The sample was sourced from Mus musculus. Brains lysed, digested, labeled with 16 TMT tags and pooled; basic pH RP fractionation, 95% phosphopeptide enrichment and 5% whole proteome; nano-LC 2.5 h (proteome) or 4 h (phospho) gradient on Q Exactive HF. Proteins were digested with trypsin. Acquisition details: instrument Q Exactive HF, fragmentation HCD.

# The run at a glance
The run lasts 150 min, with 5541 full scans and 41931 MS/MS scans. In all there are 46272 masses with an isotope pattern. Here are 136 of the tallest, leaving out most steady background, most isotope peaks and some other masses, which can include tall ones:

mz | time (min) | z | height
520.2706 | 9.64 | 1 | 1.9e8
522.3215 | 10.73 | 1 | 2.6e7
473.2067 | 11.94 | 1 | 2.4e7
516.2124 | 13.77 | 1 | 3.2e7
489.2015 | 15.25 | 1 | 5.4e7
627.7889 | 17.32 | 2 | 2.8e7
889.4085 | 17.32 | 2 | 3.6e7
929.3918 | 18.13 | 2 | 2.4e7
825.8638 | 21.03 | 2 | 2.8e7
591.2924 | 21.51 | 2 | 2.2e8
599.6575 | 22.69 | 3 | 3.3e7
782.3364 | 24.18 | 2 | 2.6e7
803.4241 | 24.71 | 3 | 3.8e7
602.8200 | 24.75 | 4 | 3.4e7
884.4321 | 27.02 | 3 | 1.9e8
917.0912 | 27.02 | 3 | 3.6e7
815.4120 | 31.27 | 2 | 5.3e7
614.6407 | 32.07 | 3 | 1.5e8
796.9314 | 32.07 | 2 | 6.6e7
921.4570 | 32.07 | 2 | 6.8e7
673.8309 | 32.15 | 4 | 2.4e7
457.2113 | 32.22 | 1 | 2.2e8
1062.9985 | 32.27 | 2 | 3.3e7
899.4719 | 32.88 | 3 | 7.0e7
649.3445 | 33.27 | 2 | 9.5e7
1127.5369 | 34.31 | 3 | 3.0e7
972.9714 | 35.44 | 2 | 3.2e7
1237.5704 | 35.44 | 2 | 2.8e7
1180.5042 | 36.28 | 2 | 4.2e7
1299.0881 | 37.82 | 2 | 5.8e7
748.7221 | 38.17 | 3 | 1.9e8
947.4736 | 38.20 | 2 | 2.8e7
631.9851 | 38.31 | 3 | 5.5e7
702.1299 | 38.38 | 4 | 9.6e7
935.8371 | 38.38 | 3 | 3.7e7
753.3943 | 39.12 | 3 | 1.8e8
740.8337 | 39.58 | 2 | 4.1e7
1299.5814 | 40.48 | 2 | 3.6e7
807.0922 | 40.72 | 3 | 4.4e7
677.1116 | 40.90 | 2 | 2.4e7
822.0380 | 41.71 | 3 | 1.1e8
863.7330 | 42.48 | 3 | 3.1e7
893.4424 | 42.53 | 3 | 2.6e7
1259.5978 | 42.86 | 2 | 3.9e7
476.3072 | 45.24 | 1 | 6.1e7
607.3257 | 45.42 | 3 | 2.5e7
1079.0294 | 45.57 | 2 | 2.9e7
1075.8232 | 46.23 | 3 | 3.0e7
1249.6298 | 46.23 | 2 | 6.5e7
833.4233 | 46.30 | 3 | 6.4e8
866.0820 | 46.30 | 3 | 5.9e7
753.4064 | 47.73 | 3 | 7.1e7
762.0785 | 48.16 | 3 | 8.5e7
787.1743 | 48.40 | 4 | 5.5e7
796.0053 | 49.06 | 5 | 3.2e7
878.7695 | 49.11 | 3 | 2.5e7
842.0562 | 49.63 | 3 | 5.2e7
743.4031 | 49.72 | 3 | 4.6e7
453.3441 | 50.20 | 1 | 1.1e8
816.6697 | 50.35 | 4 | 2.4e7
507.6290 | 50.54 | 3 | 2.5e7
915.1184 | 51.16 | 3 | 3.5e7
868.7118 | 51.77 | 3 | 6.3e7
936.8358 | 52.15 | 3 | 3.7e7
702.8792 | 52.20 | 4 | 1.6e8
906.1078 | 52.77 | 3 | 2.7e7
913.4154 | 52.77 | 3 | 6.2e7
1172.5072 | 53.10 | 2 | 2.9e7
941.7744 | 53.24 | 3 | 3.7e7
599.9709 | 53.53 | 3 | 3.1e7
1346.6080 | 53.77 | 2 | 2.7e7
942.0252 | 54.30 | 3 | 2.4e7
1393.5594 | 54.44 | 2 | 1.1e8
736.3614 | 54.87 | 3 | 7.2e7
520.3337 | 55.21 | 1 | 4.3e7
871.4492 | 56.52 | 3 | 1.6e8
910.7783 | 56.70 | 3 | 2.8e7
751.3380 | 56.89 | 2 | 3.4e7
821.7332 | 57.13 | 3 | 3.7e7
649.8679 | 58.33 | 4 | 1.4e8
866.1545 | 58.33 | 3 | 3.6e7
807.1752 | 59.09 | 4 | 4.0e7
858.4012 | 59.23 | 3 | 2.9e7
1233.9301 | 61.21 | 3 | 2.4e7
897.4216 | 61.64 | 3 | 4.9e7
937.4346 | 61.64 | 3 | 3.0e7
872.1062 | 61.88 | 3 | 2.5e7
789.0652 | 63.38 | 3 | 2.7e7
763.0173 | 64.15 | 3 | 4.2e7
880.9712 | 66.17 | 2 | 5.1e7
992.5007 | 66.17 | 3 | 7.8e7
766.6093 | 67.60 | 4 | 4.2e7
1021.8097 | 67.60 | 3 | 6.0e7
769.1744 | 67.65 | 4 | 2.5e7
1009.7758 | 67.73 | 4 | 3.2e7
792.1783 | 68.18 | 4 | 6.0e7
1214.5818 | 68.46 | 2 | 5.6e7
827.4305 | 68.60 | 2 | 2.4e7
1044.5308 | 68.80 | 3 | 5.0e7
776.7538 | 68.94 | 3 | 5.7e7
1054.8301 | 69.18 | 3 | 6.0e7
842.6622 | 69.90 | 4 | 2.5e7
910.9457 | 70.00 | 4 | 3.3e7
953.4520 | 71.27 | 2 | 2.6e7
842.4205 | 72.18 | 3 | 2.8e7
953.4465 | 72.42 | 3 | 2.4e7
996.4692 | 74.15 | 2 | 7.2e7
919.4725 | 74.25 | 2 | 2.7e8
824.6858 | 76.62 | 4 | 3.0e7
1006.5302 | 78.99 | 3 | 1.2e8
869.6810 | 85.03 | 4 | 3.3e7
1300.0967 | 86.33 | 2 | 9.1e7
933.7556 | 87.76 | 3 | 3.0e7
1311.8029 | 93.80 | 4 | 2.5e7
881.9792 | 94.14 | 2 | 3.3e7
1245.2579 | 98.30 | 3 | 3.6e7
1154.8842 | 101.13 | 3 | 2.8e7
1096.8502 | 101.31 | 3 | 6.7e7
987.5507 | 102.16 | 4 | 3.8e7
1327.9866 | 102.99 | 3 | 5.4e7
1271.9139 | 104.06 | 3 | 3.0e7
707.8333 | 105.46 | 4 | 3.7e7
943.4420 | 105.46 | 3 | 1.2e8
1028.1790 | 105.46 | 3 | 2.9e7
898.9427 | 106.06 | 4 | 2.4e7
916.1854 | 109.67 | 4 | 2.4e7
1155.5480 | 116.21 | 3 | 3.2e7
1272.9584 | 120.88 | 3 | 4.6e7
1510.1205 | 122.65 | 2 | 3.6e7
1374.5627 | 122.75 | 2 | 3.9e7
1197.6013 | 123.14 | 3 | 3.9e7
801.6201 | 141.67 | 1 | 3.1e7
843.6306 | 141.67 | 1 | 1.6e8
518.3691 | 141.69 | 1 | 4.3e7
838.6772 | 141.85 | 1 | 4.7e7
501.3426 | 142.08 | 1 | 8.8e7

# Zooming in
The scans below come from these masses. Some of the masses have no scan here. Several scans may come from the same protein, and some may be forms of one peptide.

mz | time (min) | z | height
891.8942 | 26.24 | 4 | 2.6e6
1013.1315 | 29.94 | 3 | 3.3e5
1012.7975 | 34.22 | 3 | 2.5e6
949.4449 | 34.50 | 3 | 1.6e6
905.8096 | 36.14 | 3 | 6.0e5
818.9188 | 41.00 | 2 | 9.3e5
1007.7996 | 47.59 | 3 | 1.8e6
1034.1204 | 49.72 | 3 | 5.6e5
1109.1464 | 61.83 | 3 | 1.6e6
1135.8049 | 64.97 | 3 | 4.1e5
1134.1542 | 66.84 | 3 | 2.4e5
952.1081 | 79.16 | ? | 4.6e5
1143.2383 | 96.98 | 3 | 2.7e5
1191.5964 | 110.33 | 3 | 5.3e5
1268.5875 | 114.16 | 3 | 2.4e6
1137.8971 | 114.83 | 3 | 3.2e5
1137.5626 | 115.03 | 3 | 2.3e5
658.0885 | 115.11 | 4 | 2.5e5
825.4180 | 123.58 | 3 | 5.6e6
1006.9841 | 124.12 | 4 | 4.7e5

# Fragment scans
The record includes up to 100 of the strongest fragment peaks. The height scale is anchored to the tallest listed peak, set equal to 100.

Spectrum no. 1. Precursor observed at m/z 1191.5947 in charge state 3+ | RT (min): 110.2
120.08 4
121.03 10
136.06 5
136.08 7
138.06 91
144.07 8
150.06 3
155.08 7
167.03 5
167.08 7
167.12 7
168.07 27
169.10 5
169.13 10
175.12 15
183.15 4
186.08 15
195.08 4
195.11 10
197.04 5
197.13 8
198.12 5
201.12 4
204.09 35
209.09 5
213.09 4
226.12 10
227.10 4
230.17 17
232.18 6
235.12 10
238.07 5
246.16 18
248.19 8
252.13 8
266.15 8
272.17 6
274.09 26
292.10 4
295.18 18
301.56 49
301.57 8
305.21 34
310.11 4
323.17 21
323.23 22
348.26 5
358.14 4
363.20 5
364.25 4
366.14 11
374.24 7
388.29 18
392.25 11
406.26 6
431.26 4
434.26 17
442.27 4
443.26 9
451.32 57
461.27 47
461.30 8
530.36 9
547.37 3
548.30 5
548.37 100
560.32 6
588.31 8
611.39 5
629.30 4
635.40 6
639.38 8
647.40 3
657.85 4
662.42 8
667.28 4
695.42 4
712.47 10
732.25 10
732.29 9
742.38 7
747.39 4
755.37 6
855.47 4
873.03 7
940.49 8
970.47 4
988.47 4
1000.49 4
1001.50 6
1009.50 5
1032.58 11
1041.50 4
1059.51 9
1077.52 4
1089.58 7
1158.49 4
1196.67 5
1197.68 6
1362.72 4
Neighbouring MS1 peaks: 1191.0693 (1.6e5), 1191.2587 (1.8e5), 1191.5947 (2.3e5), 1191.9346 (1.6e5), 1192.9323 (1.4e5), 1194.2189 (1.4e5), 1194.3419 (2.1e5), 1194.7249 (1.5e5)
Fragment ions: 451.32 -> y1, 548.37 -> y2, 662.42 -> y3, 1032.58 -> y6, 392.25 -> b1, 755.37 -> b4, 530.36 -> y2-H2O, 461.27 -> b2-H3PO4, 1077.52 -> b8-H3PO4, 364.25 -> a1, 358.14 -> int PVC[+58.0055], 305.21 -> intact tag
Possible sequences:
1. [+304.2071]-SS[+79.9663]PVC[+58.0055]STAPVETEPK[+304.2071]LS[+79.9663]PSWNPK[+304.2071] as its M+1 isotope - medium, 65%
2. [+304.2071]-SS[+79.9663]PVC[+58.0055]STAPVET[+79.9663]EPK[+304.2071]LSPSWNPK[+304.2071] as its M+1 isotope - very low, 15%
3. another sequence or form - very low, 20%
The fragments leave the site open.

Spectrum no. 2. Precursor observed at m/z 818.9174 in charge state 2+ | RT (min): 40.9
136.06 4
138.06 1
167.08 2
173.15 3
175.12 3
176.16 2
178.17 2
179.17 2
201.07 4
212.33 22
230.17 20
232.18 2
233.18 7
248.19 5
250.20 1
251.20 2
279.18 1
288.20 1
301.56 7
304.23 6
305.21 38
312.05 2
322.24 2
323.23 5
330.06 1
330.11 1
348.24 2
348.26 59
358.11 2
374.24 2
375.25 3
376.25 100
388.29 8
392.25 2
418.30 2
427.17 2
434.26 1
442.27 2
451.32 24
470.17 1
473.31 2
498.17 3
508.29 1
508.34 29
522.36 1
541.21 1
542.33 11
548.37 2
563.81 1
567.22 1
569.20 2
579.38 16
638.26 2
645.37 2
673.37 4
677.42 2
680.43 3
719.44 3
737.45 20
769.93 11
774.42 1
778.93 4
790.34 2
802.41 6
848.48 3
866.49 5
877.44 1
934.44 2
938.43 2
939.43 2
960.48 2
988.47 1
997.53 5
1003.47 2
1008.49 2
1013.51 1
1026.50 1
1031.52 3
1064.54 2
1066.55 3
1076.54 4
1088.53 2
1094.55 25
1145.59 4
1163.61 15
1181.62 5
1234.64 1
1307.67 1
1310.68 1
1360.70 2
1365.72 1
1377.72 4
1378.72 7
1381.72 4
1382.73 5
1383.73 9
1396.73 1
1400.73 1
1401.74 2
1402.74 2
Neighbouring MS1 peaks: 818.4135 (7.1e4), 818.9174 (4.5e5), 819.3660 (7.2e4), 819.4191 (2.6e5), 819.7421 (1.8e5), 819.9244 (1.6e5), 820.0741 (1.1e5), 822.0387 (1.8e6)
Fragment ions: 451.32 -> y1, 508.34 -> y2, 579.38 -> y3, 680.43 -> y4, 737.45 -> y5, 866.49 -> y6, 997.53 -> y7, 376.25 -> b1, 473.31 -> b2, 719.44 -> y5-H2O, 848.48 -> y6-H2O, 1066.55 -> y8-H3PO4, 1163.61 -> y9-H3PO4, 542.33 -> b3-H3PO4, 673.37 -> b4-H3PO4, 802.41 -> b5-H3PO4, 960.48 -> b7-H3PO4, 1031.52 -> b8-H3PO4, 1088.53 -> b9-H3PO4, 348.26 -> a1, 769.93 -> precursor-H3PO4^2+, 305.21 -> intact tag
Possible sequences:
1. (+304.21)-APS(+79.97)MEGTAGK(+304.21) - high, 99%

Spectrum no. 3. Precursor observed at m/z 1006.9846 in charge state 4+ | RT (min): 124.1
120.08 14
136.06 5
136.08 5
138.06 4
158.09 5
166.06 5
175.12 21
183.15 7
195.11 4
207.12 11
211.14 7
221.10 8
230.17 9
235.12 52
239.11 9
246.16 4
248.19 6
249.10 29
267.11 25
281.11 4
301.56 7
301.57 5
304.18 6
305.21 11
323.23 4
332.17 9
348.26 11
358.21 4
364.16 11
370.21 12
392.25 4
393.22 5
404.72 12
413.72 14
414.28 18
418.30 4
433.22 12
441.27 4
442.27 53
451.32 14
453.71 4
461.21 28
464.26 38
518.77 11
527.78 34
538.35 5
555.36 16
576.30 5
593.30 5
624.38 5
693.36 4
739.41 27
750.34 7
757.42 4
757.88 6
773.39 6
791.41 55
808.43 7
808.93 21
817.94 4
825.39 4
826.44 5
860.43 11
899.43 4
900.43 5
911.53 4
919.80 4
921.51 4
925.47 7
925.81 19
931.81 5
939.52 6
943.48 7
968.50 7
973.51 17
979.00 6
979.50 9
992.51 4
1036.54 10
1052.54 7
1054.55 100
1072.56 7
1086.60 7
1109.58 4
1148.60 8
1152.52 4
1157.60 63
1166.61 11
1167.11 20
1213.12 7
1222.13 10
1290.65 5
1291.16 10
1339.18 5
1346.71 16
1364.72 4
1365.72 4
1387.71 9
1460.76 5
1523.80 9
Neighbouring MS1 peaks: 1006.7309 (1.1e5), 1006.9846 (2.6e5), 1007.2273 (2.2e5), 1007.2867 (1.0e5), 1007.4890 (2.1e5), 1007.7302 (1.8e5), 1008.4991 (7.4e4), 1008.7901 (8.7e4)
Fragment ions: 175.12 -> y1, 246.16 -> y2, 393.22 -> y3, 464.26 -> y4, 593.30 -> y5, 791.41 -> y7, 442.27 -> b1, 555.36 -> b2, 757.42 -> b4, 1152.52 -> b7, 158.09 -> y1-NH3, 773.39 -> y7-H2O, 860.43 -> y8-H3PO4, 973.51 -> y9-H3PO4, 1086.60 -> y10-H3PO4, 1346.71 -> y12-H3PO4, 1460.76 -> y13-H3PO4, 808.93 -> y14-H3PO4^2+, 943.48 -> y17-H3PO4^2+, 979.00 -> y18-H3PO4^2+, 1052.54 -> y19-H3PO4^2+, 1157.60 -> y21-H3PO4^2+, 1222.13 -> y22-H3PO4^2+, 1290.65 -> y23-H3PO4^2+, 1339.18 -> y24-H3PO4^2+, 1387.71 -> y25-H3PO4^2+, 624.38 -> b3-H2O, 739.41 -> b4-H2O, 370.21 -> b4-H2O^2+, 826.44 -> b5-H3PO4, 413.72 -> b5-H3PO4^2+, 453.71 -> b5-H2O^2+, 939.52 -> b6-H3PO4, 1054.55 -> b7-H3PO4, 527.78 -> b7-H3PO4^2+, 576.30 -> b8-H3PO4^2+, 693.36 -> b10-H3PO4^2+, 757.88 -> b11-H3PO4^2+, 414.28 -> a1, 183.15 -> int PL-CO, 195.11 -> int PP, 207.12 -> int PH-CO, 211.14 -> int PL, 235.12 -> int PH, 239.11 -> int HE-CO, 249.10 -> int HE-H2O, 267.11 -> int HE, 332.17 -> int PPH, 358.21 -> int PLF, 364.16 -> int PHE, 461.21 -> int PPHE, 120.08 -> Imm-F, 136.08 -> Imm-Y, 305.21 -> intact tag, 979.50 -> y18-H3PO4^2+ iso1, 1291.16 -> y23-H3PO4^2+ iso1
Possible sequences:
1. (+304.21)-HLSDS(+79.97)LDPPHEPLFAGPDRNPYLLS(+79.97)PTEAFAR as its M+1 isotope - medium, 75%
2. (+304.21)-HLS(+79.97)DSLDPPHEPLFAGPDRNPYLLS(+79.97)PTEAFAR as its M+1 isotope - very low, 25%
The fragments leave the site open.

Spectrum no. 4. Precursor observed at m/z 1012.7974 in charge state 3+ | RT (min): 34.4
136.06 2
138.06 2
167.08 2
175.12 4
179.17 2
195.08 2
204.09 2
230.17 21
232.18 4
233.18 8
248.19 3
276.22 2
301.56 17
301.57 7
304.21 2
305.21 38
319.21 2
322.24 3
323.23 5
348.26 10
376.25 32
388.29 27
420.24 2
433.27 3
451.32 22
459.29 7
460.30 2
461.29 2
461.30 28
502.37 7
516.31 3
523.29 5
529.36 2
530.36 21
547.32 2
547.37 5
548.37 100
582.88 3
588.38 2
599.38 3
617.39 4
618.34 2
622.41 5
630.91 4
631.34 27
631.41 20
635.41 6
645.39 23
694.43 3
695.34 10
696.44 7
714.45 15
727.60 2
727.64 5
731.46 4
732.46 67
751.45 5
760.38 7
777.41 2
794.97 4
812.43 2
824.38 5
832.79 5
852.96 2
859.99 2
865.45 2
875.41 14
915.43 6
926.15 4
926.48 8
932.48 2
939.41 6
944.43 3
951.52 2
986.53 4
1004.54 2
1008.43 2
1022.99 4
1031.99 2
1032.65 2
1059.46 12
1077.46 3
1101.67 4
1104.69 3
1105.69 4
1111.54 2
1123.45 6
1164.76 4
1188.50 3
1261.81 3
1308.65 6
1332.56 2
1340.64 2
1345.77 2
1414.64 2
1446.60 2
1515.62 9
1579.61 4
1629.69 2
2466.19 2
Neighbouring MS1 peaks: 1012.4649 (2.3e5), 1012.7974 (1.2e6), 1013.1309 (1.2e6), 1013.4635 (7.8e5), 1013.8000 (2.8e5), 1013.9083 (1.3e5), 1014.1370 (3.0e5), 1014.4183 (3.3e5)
Fragment ions: 451.32 -> y1, 548.37 -> y2, 635.41 -> y3, 732.46 -> y4, 1164.76 -> y5, 582.88 -> y5^2+, 1261.81 -> y6, 631.41 -> y6^2+, 376.25 -> b1, 523.29 -> b2, 695.34 -> b4, 824.38 -> b5, 939.41 -> b6, 530.36 -> y2-H2O, 617.39 -> y3-H2O, 714.45 -> y4-H2O, 622.41 -> y6-H2O^2+, 694.43 -> y8-H3PO4^2+, 751.45 -> y10-H3PO4^2+, 794.97 -> y11-H3PO4^2+, 459.29 -> b2-CH4SO, 516.31 -> b3-CH4SO, 631.34 -> b4-CH4SO, 760.38 -> b5-CH4SO, 875.41 -> b6-CH4SO, 1008.43 -> b7-H3PO4, 1123.45 -> b8-H3PO4, 348.26 -> a1, 305.21 -> intact tag
Possible sequences:
1. (+304.21)-AM(+15.99)GDEDS(+79.97)DESGGGS(+79.97)PK(+304.21)PSPK(+304.21) - fairly high, 95%

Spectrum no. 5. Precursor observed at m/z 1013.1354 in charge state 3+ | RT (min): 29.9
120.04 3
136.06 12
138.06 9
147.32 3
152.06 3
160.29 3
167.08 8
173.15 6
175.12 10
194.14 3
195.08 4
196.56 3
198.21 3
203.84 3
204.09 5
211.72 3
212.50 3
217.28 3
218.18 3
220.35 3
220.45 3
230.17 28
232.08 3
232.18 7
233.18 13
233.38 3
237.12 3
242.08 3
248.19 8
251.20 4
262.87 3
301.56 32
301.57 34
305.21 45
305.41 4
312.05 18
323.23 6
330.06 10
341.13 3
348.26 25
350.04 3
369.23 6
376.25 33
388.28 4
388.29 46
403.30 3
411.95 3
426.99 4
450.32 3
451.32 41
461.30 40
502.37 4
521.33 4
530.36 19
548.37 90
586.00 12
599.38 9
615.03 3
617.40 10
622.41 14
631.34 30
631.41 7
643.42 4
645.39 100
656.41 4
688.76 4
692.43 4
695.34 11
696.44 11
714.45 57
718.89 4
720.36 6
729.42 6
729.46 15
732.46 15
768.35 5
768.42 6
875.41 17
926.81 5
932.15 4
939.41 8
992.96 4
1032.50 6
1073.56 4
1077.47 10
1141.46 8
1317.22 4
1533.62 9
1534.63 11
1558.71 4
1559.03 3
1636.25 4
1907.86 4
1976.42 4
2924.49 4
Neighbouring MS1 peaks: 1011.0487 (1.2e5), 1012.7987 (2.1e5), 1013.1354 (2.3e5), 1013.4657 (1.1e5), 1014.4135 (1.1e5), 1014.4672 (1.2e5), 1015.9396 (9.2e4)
Fragment ions: 451.32 -> y1, 548.37 -> y2, 376.25 -> b1, 695.34 -> b4, 939.41 -> b6, 1141.46 -> b8, 530.36 -> y2-H2O, 617.40 -> y3-H3PO4, 714.45 -> y4-H3PO4, 622.41 -> y6-H3PO4^2+, 631.34 -> b4-CH4SO, 875.41 -> b6-CH4SO, 1077.47 -> b8-CH4SO, 348.26 -> a1, 305.21 -> intact tag
Possible sequences:
1. (+304.21)-AM(+15.99)GDEDSDESGGGS(+79.97)PK(+304.21)PS(+79.97)PK(+304.21) as its M+1 isotope - medium, 65%
2. (+304.21)-AM(+15.99)GDEDSDES(+79.97)GGGSPK(+304.21)PS(+79.97)PK(+304.21) as its M+1 isotope - very low, 15%
3. (+304.21)-AM(+15.99)GDEDSDES(+79.97)GGGS(+79.97)PK(+304.21)PSPK(+304.21) as its M+1 isotope - very low, 5%
4. another sequence or form - very low, 15%
The fragments leave the site open.

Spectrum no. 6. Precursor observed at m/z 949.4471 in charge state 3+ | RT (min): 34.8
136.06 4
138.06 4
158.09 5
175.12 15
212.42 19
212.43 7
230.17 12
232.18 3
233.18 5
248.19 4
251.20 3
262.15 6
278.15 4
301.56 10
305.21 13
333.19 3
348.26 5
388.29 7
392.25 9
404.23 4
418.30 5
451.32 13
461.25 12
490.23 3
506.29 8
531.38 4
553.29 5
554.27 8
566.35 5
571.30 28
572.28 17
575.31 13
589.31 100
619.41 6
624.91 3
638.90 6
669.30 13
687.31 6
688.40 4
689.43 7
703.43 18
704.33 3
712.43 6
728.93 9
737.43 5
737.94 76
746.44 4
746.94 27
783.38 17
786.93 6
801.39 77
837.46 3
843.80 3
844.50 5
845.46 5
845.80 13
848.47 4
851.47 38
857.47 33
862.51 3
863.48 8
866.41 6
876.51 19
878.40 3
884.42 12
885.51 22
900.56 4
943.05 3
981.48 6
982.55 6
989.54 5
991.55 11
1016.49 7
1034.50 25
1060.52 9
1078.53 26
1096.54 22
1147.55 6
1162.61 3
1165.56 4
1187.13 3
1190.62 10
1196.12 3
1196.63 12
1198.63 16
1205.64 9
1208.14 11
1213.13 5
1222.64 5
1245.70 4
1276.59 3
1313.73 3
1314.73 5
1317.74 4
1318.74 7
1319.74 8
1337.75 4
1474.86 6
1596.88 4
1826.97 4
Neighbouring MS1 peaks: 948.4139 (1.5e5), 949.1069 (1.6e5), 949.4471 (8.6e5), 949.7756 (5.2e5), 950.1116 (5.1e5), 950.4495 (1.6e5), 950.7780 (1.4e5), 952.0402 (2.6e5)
Fragment ions: 175.12 -> y1, 262.15 -> y2, 333.19 -> y3, 404.23 -> y4, 461.25 -> y5, 589.31 -> y6, 704.33 -> y7, 801.39 -> y8, 392.25 -> b1, 506.29 -> b2, 158.09 -> y1-NH3, 571.30 -> y6-H2O, 572.28 -> y6-NH3, 687.31 -> y7-NH3, 783.38 -> y8-H2O, 981.48 -> y10-H3PO4, 1078.53 -> y11-H3PO4, 575.31 -> b3-H3PO4, 688.40 -> b4-H3PO4, 844.50 -> b5-H3PO4, 638.90 -> b6-H3PO4^2+, 703.43 -> b7-H3PO4^2+, 786.93 -> b8-H3PO4^2+, 305.21 -> intact tag
Possible sequences:
1. (+304.21)-SNS(+79.97)LRK(+304.21)ES(+79.97)PPT(+79.97)PDQGAASR - high, 98%

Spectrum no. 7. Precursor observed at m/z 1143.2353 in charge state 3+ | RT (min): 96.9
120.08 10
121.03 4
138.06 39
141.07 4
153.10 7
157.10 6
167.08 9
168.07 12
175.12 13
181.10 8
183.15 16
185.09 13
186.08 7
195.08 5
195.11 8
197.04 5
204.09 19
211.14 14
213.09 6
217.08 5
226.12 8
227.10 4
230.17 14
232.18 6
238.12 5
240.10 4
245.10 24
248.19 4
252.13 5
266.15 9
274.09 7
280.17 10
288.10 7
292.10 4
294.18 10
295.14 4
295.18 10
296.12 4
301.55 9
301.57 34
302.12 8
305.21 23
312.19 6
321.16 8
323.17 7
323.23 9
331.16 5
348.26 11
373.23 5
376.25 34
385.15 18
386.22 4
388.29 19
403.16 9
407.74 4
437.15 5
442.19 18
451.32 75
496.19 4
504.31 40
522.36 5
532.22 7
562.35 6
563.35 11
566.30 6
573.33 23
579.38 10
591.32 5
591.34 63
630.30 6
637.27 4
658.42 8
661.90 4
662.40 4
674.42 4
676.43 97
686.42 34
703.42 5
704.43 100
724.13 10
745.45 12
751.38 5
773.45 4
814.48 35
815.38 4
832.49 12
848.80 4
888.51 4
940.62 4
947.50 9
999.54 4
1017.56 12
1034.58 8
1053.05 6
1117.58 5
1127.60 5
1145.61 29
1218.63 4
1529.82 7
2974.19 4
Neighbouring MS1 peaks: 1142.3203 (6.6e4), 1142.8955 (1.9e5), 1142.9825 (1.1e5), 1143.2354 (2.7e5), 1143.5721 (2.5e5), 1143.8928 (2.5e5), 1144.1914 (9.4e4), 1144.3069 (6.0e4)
Fragment ions: 451.32 -> y1, 579.38 -> y2, 676.43 -> y3, 376.25 -> b1, 504.31 -> b2, 591.34 -> b3, 704.43 -> b4, 888.51 -> b6, 1017.56 -> b7, 1145.61 -> b8, 562.35 -> y2-NH3, 658.42 -> y3-H2O, 745.45 -> y4-H3PO4, 373.23 -> y4-H3PO4^2+, 832.49 -> y5-H3PO4, 573.33 -> b3-H2O, 686.42 -> b4-H2O, 999.54 -> b7-H2O, 1127.60 -> b8-H2O, 348.26 -> a1, 563.35 -> a3, 157.10 -> int PS-CO, 167.08 -> int PS-H2O, 183.15 -> int LP-CO, 185.09 -> int PS, 211.14 -> int LP, 217.08 -> int SE, 226.12 -> int QP, 245.10 -> int PM(+15.99), 294.18 -> int PLT-H2O, 302.12 -> int PM(+15.99)G, 312.19 -> int PLT, 403.16 -> int PM(+15.99)GT, 442.19 -> int PSEQ, 637.27 -> int PM(+15.99)GTFS, 120.08 -> Imm-F, 305.21 -> intact tag
Possible sequences:
1. (+304.21)-AQSLPSEQPM(+15.99)GTFSPLTTSDTSS(+79.97)PQK(+304.21) as its M+1 isotope - fairly high, 90%

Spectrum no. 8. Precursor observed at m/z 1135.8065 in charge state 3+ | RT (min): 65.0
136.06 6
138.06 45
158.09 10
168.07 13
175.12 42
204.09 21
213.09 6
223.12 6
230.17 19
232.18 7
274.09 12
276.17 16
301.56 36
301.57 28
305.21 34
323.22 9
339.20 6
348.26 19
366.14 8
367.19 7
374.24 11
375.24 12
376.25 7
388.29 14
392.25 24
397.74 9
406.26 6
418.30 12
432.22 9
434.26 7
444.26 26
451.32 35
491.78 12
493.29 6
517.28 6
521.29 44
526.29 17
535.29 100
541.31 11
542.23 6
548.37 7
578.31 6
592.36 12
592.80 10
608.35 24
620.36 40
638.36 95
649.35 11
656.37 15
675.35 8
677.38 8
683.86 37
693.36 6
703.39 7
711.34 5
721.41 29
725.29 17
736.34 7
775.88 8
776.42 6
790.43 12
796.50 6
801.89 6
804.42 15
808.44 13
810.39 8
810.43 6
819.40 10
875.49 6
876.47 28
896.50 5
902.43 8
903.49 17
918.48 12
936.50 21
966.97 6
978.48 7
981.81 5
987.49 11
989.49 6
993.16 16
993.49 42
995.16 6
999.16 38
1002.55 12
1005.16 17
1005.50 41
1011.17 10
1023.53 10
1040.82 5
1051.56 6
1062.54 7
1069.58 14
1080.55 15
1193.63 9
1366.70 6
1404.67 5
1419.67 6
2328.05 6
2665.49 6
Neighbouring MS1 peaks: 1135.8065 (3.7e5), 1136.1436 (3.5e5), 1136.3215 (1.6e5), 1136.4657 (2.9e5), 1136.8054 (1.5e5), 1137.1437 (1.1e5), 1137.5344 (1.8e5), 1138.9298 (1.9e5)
Fragment ions: 175.12 -> y1, 276.17 -> y2, 375.24 -> y3, 542.23 -> y4, 736.34 -> y6, 993.49 -> y8, 392.25 -> b1, 521.29 -> b2, 620.36 -> b3, 721.41 -> b4, 808.44 -> b5, 936.50 -> b6, 1023.53 -> b7, 1080.55 -> b8, 1193.63 -> b9, 158.09 -> y1-NH3, 444.26 -> y4-H3PO4, 541.31 -> y5-H3PO4, 638.36 -> y6-H3PO4, 397.74 -> y7-H3PO4^2+, 491.78 -> y9-H3PO4^2+, 1069.58 -> y10-H3PO4, 535.29 -> y10-H3PO4^2+, 592.80 -> y11-H3PO4^2+, 649.35 -> y12-H3PO4^2+, 703.39 -> b4-H2O, 790.43 -> b5-H2O, 918.48 -> b6-H2O, 1062.54 -> b8-H2O, 493.29 -> a2, 592.36 -> a3, 432.22 -> int SSTR, 305.21 -> intact tag
Possible sequences:
1. (+304.21)-SEVTSQSGLS(+79.97)NSS(+79.97)DS(+79.97)LDSSTRPPS(+79.97)VTR - very low, 30%
2. (+304.21)-SEVTSQSGLSNS(+79.97)S(+79.97)DS(+79.97)LDSSTRPPS(+79.97)VTR - very low, 25%
3. (+304.21)-SEVTSQSGLS(+79.97)NS(+79.97)SDS(+79.97)LDSSTRPPS(+79.97)VTR - very low, 25%
4. (+304.21)-SEVTSQSGLS(+79.97)NS(+79.97)S(+79.97)DSLDSSTRPPS(+79.97)VTR - very low, 15%
The fragments leave the site open.

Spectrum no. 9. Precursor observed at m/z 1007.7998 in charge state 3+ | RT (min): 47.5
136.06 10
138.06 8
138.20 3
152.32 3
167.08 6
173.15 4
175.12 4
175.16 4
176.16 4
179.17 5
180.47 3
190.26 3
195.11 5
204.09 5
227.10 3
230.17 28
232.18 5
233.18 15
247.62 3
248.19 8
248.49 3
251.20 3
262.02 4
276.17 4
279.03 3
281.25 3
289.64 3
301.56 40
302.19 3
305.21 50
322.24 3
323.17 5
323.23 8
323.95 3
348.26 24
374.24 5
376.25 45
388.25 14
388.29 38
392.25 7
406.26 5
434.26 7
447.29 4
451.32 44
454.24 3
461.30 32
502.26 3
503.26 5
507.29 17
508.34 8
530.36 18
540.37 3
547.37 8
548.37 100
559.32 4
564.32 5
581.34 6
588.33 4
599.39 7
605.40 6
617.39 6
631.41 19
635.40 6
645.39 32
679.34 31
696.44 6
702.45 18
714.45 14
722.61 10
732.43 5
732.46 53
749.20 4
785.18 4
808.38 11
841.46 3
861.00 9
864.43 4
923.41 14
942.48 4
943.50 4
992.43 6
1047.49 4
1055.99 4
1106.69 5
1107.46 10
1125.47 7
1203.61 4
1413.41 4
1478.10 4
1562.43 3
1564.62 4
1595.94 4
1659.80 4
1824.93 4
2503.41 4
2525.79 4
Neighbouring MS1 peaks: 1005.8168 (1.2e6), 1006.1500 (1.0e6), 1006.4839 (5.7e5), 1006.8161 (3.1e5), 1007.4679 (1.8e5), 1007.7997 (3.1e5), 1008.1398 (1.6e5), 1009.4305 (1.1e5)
Fragment ions: 451.32 -> y1, 548.37 -> y2, 635.40 -> y3, 732.46 -> y4, 631.41 -> y6^2+, 376.25 -> b1, 507.29 -> b2, 564.32 -> b3, 679.34 -> b4, 808.38 -> b5, 923.41 -> b6, 1125.47 -> b8, 530.36 -> y2-H2O, 617.39 -> y3-H2O, 714.45 -> y4-H2O, 992.43 -> b7-H2O, 1107.46 -> b8-H2O, 348.26 -> a1, 305.21 -> intact tag
Possible sequences:
1. (+304.21)-AMGDEDSDES(+79.97)GGGS(+79.97)PK(+304.21)PSPK(+304.21) as its M+1 isotope - medium, 80%
2. (+304.21)-AMGDEDS(+79.97)DESGGGS(+79.97)PK(+304.21)PSPK(+304.21) as its M+1 isotope - very low, 10%
3. (+304.21)-AMGDEDS(+79.97)DES(+79.97)GGGSPK(+304.21)PSPK(+304.21) as its M+1 isotope - very low, 5%
The fragments leave the site open.

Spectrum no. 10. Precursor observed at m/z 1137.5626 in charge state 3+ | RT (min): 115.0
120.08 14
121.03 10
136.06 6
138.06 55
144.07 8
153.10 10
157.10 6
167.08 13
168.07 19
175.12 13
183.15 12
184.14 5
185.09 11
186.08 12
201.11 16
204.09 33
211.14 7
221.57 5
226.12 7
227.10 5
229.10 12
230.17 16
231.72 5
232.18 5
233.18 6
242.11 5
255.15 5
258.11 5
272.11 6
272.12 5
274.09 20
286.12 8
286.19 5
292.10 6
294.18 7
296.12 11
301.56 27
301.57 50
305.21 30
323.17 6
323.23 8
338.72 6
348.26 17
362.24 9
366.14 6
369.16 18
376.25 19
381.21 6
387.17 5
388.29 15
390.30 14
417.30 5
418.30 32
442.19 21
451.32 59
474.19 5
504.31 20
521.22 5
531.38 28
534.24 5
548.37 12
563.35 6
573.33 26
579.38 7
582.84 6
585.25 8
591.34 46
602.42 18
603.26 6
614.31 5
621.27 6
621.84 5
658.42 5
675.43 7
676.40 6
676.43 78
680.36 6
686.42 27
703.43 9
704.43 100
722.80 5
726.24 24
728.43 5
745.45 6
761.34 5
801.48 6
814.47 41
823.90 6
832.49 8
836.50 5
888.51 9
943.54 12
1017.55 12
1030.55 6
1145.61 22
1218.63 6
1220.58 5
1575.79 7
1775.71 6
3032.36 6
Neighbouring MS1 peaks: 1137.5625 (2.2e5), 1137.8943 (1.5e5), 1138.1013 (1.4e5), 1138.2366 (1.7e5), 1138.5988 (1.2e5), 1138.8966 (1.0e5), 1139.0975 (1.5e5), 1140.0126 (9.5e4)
Fragment ions: 451.32 -> y1, 579.38 -> y2, 676.43 -> y3, 338.72 -> y3^2+, 376.25 -> b1, 504.31 -> b2, 591.34 -> b3, 704.43 -> b4, 801.48 -> b5, 888.51 -> b6, 1017.55 -> b7, 1145.61 -> b8, 658.42 -> y3-H2O, 745.45 -> y4-H3PO4, 832.49 -> y5-H3PO4, 573.33 -> b3-H2O, 686.42 -> b4-H2O, 348.26 -> a1, 563.35 -> a3, 286.12 -> int PMG, 387.17 -> int PMGT, 442.19 -> int PSEQ, 534.24 -> int PMGTF, 621.27 -> int PMGTFS, 120.08 -> Imm-F, 305.21 -> intact tag
Possible sequences:
1. (+304.21)-AQSLPSEQPMGTFSPLTTSDTSS(+79.97)PQK(+304.21) - fairly high, 85%
2. another sequence or form - very low, 15%

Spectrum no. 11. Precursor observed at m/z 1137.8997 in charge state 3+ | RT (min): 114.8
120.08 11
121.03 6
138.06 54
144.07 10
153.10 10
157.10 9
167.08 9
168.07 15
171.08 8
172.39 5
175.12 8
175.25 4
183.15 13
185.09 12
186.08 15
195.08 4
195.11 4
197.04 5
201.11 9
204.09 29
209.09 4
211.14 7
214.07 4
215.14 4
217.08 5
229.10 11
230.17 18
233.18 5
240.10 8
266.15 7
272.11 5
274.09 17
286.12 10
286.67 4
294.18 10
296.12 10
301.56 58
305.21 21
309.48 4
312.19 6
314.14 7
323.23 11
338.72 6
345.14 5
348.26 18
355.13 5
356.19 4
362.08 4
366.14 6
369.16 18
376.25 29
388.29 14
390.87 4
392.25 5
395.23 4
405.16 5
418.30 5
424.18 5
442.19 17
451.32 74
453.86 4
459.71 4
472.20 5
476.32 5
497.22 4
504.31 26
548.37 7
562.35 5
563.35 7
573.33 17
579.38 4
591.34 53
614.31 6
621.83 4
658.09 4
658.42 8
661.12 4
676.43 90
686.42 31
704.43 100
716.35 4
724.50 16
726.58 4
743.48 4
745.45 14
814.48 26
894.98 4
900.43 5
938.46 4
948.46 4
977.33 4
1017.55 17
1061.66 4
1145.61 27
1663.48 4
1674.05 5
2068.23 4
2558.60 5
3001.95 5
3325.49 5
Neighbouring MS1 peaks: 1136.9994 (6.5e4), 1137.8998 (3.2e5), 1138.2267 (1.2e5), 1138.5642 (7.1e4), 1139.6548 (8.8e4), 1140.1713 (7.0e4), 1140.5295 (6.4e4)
Fragment ions: 451.32 -> y1, 579.38 -> y2, 676.43 -> y3, 338.72 -> y3^2+, 376.25 -> b1, 504.31 -> b2, 591.34 -> b3, 704.43 -> b4, 1017.55 -> b7, 1145.61 -> b8, 562.35 -> y2-NH3, 658.42 -> y3-H2O, 745.45 -> y4-H3PO4, 573.33 -> b3-H2O, 686.42 -> b4-H2O, 348.26 -> a1, 476.32 -> a2, 563.35 -> a3, 157.10 -> int PS-CO, 167.08 -> int PS-H2O, 183.15 -> int LP-CO, 185.09 -> int PS, 201.11 -> int PM-CO, 211.14 -> int LP, 215.14 -> int LT, 217.08 -> int SE, 229.10 -> int PM, 286.12 -> int PMG, 294.18 -> int PLT-H2O, 296.12 -> int PSE-H2O, 312.19 -> int PLT, 314.14 -> int PSE, 345.14 -> int SEQ, 405.16 -> int TTSD, 442.19 -> int PSEQ, 120.08 -> Imm-F, 305.21 -> intact tag
Possible sequences:
1. (+304.21)-AQSLPSEQPMGTFSPLTTSDTSS(+79.97)PQK(+304.21) as its M+1 isotope - medium, 75%
2. another sequence or form - very low, 25%

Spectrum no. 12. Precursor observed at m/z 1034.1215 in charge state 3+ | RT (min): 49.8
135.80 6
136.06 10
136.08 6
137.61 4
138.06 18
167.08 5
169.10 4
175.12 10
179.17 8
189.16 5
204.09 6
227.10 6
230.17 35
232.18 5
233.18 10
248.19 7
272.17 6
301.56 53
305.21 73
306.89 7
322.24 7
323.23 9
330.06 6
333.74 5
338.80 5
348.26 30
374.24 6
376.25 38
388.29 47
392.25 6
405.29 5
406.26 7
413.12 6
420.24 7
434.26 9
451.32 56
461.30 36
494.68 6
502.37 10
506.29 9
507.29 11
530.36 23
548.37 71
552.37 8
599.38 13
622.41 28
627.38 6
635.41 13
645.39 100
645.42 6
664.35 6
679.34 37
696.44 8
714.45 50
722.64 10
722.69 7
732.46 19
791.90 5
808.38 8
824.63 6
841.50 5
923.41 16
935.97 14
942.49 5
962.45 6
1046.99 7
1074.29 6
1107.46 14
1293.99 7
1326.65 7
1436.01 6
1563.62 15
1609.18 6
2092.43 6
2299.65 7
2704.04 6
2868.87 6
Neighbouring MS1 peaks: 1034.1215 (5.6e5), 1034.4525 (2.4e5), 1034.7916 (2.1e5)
Fragment ions: 451.32 -> y1, 548.37 -> y2, 635.41 -> y3, 732.46 -> y4, 376.25 -> b1, 507.29 -> b2, 679.34 -> b4, 808.38 -> b5, 923.41 -> b6, 530.36 -> y2-H2O, 714.45 -> y4-H2O, 622.41 -> y6-H2O^2+, 1107.46 -> b8-H3PO4, 348.26 -> a1, 305.21 -> intact tag
Possible sequences:
1. (+304.21)-AMGDEDS(+79.97)DES(+79.97)GGGS(+79.97)PK(+304.21)PSPK(+304.21) - very low, 35%
2. (+304.21)-AMGDEDS(+79.97)DESGGGS(+79.97)PK(+304.21)PS(+79.97)PK(+304.21) - very low, 30%
3. (+304.21)-AMGDEDS(+79.97)DES(+79.97)GGGSPK(+304.21)PS(+79.97)PK(+304.21) - very low, 10%
4. (+304.21)-AMGDEDSDES(+79.97)GGGS(+79.97)PK(+304.21)PS(+79.97)PK(+304.21) - very low, 5%
5. another sequence or form - very low, 20%
The fragments leave the site open.

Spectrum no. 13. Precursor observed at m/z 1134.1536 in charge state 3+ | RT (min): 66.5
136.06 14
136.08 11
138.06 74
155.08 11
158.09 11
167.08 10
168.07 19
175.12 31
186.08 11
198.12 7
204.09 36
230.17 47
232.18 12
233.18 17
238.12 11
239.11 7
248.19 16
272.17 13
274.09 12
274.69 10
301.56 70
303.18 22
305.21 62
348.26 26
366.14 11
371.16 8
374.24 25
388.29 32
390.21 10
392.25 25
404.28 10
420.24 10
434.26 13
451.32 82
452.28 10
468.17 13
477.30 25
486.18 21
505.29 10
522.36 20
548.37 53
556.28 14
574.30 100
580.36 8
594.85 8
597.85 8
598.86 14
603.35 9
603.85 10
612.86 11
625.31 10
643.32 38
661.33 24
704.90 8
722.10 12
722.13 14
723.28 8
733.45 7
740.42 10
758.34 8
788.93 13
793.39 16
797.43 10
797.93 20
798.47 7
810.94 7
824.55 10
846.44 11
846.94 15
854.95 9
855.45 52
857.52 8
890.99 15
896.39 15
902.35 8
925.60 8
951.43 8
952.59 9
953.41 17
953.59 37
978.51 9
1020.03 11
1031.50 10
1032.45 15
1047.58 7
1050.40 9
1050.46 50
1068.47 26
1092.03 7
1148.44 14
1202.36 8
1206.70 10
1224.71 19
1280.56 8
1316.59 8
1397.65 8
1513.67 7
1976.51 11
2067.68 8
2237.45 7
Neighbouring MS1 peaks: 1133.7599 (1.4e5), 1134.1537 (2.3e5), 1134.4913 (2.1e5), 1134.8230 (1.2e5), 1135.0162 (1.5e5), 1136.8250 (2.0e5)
Fragment ions: 175.12 -> y1, 303.18 -> y2, 390.21 -> y3, 574.30 -> y5, 392.25 -> b1, 824.55 -> b2, 953.59 -> b3, 477.30 -> b3^2+, 1224.71 -> b6, 612.86 -> b6^2+, 740.42 -> b9^2+, 797.93 -> b10^2+, 855.45 -> b11^2+, 978.51 -> b13^2+, 158.09 -> y1-NH3, 556.28 -> y5-H2O, 643.32 -> y6-H3PO4, 723.28 -> y6-H2O, 758.34 -> y7-H3PO4, 1206.70 -> b6-H2O, 603.85 -> b6-H2O^2+, 788.93 -> b10-H2O^2+, 846.44 -> b11-H2O^2+, 1020.03 -> b14-H3PO4^2+, 925.60 -> a3, 371.16 -> int PGTD, 486.18 -> int PGTDD, 305.21 -> intact tag, 846.94 -> b11-H2O^2+ iso1
Possible sequences:
1. (+304.21)-SK(+304.21)EPSSPGTDDVFT(+79.97)PGSS(+79.97)DS(+79.97)PSSQR - low, 50%
2. (+304.21)-SK(+304.21)EPSSPGTDDVFT(+79.97)PGS(+79.97)SDS(+79.97)PSSQR - low, 40%
The fragments leave the site open.

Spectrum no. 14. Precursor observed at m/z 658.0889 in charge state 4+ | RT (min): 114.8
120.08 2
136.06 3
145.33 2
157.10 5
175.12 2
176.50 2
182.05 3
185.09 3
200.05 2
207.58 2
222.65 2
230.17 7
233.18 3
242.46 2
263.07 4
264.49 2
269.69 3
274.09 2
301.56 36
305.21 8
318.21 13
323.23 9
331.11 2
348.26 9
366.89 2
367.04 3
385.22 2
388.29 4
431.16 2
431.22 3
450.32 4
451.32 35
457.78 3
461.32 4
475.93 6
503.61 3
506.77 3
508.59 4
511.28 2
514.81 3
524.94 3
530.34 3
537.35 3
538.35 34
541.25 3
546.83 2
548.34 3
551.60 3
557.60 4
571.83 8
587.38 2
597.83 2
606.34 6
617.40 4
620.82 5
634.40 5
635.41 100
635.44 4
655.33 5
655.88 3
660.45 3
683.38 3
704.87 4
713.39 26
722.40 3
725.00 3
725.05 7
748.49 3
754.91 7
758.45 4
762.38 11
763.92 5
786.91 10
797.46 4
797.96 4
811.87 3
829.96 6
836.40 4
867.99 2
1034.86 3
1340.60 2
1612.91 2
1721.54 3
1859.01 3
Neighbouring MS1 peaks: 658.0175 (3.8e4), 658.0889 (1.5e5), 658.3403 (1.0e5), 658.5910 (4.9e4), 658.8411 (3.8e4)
Fragment ions: 451.32 -> y1, 538.35 -> y2, 635.41 -> y3, 318.21 -> y3^2+, 748.49 -> y4, 461.32 -> b1, 506.77 -> b5^2+, 620.82 -> b7^2+, 541.25 -> b10^3+, 617.40 -> y3-H2O, 530.34 -> b2-H3PO4, 758.45 -> b4-H3PO4, 457.78 -> b5-H3PO4^2+, 571.83 -> b7-H3PO4^2+, 655.33 -> b8-H3PO4^2+, 704.87 -> b9-H3PO4^2+, 762.38 -> b10-H3PO4^2+, 157.10 -> int PS-CO, 185.09 -> int PS, 263.07 -> int DM(+15.99), 385.22 -> int LDR, 305.21 -> intact tag
Possible sequences:
1. (+304.21)-RS(+79.97)LDRLDS(+79.97)VDM(+15.99)LLPSK(+304.21) - high, 99%

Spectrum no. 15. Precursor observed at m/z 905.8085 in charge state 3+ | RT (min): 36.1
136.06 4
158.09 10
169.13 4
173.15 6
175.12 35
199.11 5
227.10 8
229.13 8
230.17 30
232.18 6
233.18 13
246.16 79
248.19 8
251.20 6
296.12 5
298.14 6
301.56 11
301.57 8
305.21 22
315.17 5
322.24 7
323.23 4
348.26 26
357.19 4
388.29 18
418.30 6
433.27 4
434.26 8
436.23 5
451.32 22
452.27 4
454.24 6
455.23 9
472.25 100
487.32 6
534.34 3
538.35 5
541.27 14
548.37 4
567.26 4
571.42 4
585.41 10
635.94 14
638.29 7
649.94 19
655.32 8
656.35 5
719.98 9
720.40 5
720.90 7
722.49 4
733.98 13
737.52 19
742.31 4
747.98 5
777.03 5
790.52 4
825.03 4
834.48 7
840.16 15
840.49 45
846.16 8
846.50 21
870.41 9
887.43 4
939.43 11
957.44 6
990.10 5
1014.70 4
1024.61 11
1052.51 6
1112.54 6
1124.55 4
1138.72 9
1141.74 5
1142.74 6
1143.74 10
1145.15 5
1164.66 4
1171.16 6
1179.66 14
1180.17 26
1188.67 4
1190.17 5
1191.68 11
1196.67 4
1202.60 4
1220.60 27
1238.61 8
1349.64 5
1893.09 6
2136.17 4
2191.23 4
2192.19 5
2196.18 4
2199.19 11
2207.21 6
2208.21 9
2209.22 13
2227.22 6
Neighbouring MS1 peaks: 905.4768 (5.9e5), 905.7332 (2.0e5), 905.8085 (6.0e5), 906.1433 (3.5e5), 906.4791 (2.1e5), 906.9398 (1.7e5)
Fragment ions: 175.12 -> y1, 246.16 -> y2, 472.25 -> y4, 737.52 -> b1, 585.41 -> b2^2+, 649.94 -> b3^2+, 733.98 -> b5^2+, 790.52 -> b6^2+, 158.09 -> y1-NH3, 229.13 -> y2-NH3, 357.19 -> y3-H2O, 454.24 -> y4-H2O, 455.23 -> y4-NH3, 541.27 -> y5-H3PO4, 655.32 -> y6-H3PO4, 870.41 -> y8-H3PO4, 825.03 -> b7-H3PO4^2+, 298.14 -> int EPA, 305.21 -> intact tag
Possible sequences:
1. (+304.21)-K(+304.21)K(+304.21)EPAIS(+79.97)SQNS(+79.97)PEAR as its M+1 isotope - fairly high, 95%

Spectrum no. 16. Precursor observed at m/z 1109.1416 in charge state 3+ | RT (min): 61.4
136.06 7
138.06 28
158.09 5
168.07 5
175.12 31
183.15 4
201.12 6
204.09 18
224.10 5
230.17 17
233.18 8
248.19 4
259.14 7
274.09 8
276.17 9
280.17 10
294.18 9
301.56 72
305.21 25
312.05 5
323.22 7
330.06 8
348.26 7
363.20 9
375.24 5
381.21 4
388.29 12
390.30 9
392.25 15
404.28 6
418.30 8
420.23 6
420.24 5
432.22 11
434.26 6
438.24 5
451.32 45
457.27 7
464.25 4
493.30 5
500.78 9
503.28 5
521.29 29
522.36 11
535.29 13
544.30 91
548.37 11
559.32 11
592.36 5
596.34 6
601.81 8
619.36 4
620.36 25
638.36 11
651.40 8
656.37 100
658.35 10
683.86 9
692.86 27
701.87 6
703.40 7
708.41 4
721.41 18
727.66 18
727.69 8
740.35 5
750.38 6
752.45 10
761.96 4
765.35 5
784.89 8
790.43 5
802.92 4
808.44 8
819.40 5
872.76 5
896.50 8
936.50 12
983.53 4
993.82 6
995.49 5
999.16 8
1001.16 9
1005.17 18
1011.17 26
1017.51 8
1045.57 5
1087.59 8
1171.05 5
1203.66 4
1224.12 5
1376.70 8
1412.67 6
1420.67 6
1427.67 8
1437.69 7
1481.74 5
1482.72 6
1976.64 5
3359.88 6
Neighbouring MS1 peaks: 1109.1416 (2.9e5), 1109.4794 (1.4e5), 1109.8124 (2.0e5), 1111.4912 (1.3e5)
Fragment ions: 175.12 -> y1, 276.17 -> y2, 375.24 -> y3, 559.32 -> y5, 280.17 -> y5^2+, 656.37 -> y6, 457.27 -> y8^2+, 500.78 -> y9^2+, 1087.59 -> y10, 544.30 -> y10^2+, 601.81 -> y11^2+, 658.35 -> y12^2+, 392.25 -> b1, 521.29 -> b2, 620.36 -> b3, 721.41 -> b4, 808.44 -> b5, 936.50 -> b6, 158.09 -> y1-NH3, 259.14 -> y2-NH3, 638.36 -> y6-H2O, 896.50 -> y8-NH3, 983.53 -> y9-NH3, 535.29 -> y10-H2O^2+, 692.86 -> y13-H3PO4^2+, 750.38 -> y14-H3PO4^2+, 503.28 -> b2-H2O, 703.40 -> b4-H2O, 790.43 -> b5-H2O, 1376.70 -> b11-H3PO4, 493.30 -> a2, 592.36 -> a3, 201.12 -> int VT, 381.21 -> int PPSV, 432.22 -> int SSTR, 305.21 -> intact tag
Possible sequences:
1. (+304.21)-SEVTSQSGLS(+79.97)NSS(+79.97)DS(+79.97)LDSSTRPPSVTR - low, 40%
2. (+304.21)-SEVTSQSGLSNS(+79.97)S(+79.97)DS(+79.97)LDSSTRPPSVTR - very low, 30%
3. (+304.21)-SEVTSQSGLS(+79.97)NS(+79.97)SDS(+79.97)LDSSTRPPSVTR - very low, 20%
The fragments leave the site open.

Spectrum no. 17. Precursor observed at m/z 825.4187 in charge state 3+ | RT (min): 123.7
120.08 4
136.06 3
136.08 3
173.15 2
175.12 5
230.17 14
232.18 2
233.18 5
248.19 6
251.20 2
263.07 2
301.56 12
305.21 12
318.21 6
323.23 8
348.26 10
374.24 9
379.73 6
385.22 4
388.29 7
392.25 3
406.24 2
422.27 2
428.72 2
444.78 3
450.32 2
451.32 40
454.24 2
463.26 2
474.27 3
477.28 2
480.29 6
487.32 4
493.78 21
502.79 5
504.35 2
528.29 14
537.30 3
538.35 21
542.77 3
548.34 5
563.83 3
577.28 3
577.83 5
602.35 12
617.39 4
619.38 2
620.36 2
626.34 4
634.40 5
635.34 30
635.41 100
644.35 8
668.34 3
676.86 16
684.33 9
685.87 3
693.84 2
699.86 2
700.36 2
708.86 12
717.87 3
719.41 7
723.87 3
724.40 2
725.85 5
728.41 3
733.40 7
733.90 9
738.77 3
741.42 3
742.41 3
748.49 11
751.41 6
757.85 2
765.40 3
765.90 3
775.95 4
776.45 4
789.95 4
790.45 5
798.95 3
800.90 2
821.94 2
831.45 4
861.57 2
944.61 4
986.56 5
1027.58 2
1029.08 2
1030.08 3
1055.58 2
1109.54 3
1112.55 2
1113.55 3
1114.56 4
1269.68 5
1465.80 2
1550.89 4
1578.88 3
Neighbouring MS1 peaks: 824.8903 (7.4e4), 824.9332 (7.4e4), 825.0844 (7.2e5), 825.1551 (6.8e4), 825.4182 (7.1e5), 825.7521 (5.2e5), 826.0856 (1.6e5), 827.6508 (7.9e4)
Fragment ions: 451.32 -> y1, 538.35 -> y2, 635.41 -> y3, 318.21 -> y3^2+, 748.49 -> y4, 861.57 -> y5, 428.72 -> b4^2+, 542.77 -> b6^2+, 617.39 -> y3-H2O, 944.61 -> y6-CH4SO, 800.90 -> y11-NH3^2+, 487.32 -> b2-H3PO4, 602.35 -> b3-H3PO4, 379.73 -> b4-H3PO4^2+, 986.56 -> b6-H3PO4, 493.78 -> b6-H3PO4^2+, 577.28 -> b7-H3PO4^2+, 684.33 -> b9-H3PO4^2+, 757.85 -> b10-H3PO4^2+, 385.22 -> int LDR, 305.21 -> intact tag
Possible sequences:
1. (+304.21)-S(+79.97)LDRLDS(+79.97)VDM(+15.99)LLPSK(+304.21) as its M+1 isotope - high, 98%

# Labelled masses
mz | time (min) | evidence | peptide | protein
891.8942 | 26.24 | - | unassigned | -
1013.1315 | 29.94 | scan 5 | (+304.21)-AM(+15.99)GDEDSDESGGGS(+79.97)PK(+304.21)PS(+79.97)PK(+304.21) as its M+1 isotope (site uncertain) | Dlgap4
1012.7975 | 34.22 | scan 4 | (+304.21)-AM(+15.99)GDEDS(+79.97)DESGGGS(+79.97)PK(+304.21)PSPK(+304.21) | Dlgap4
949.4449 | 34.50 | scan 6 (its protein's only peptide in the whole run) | (+304.21)-SNS(+79.97)LRK(+304.21)ES(+79.97)PPT(+79.97)PDQGAASR | Pak5 (rests on one peptide)
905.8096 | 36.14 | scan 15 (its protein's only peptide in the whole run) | (+304.21)-K(+304.21)K(+304.21)EPAIS(+79.97)SQNS(+79.97)PEAR as its M+1 isotope | Tcea1 (rests on one peptide)
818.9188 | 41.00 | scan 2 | (+304.21)-APS(+79.97)MEGTAGK(+304.21) | Dlgap4
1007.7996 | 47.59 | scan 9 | (+304.21)-AMGDEDSDES(+79.97)GGGS(+79.97)PK(+304.21)PSPK(+304.21) as its M+1 isotope (site uncertain) | Dlgap4
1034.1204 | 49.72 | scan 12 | (+304.21)-AMGDEDS(+79.97)DES(+79.97)GGGS(+79.97)PK(+304.21)PSPK(+304.21) (site uncertain) | Dlgap4
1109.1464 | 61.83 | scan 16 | (+304.21)-SEVTSQSGLS(+79.97)NSS(+79.97)DS(+79.97)LDSSTRPPSVTR (site uncertain) | Dlgap4
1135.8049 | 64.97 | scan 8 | (+304.21)-SEVTSQSGLS(+79.97)NSS(+79.97)DS(+79.97)LDSSTRPPS(+79.97)VTR (site uncertain) | Dlgap4
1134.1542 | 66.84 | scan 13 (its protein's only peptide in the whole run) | (+304.21)-SK(+304.21)EPSSPGTDDVFT(+79.97)PGSS(+79.97)DS(+79.97)PSSQR (site uncertain) | Slc9a1 (rests on one peptide)
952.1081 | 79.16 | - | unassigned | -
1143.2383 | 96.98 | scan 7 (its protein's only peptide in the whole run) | (+304.21)-AQSLPSEQPM(+15.99)GTFSPLTTSDTSS(+79.97)PQK(+304.21) as its M+1 isotope | Pak6 (rests on one peptide)
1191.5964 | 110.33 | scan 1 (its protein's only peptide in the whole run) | [+304.2071]-SS[+79.9663]PVC[+58.0055]STAPVETEPK[+304.2071]LS[+79.9663]PSWNPK[+304.2071] as its M+1 isotope (uncertain) | Atg2b, if the peptide is right (rests on one peptide)
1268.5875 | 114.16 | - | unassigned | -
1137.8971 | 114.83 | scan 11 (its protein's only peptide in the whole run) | (+304.21)-AQSLPSEQPMGTFSPLTTSDTSS(+79.97)PQK(+304.21) as its M+1 isotope (uncertain) | Pak6, if the peptide is right (rests on one peptide)
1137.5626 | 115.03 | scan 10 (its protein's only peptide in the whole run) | (+304.21)-AQSLPSEQPMGTFSPLTTSDTSS(+79.97)PQK(+304.21) | Pak6 (rests on one peptide)
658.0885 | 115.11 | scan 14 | (+304.21)-RS(+79.97)LDRLDS(+79.97)VDM(+15.99)LLPSK(+304.21) | Dlgap4
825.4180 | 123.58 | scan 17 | (+304.21)-S(+79.97)LDRLDS(+79.97)VDM(+15.99)LLPSK(+304.21) as its M+1 isotope | Dlgap4
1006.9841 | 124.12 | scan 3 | (+304.21)-HLSDS(+79.97)LDPPHEPLFAGPDRNPYLLS(+79.97)PTEAFAR as its M+1 isotope (site uncertain) | Dlgap4

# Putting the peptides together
- Scans 2, 3, 4, 5, 8, 9, 12, 14, 16 and 17: 6 peptides of Disks large-associated protein 4 (Dlgap4, B1AZP2). These scans cover residues 11-42, 154-163, 371-390, 414-429 and 597-623 of its 992 residues.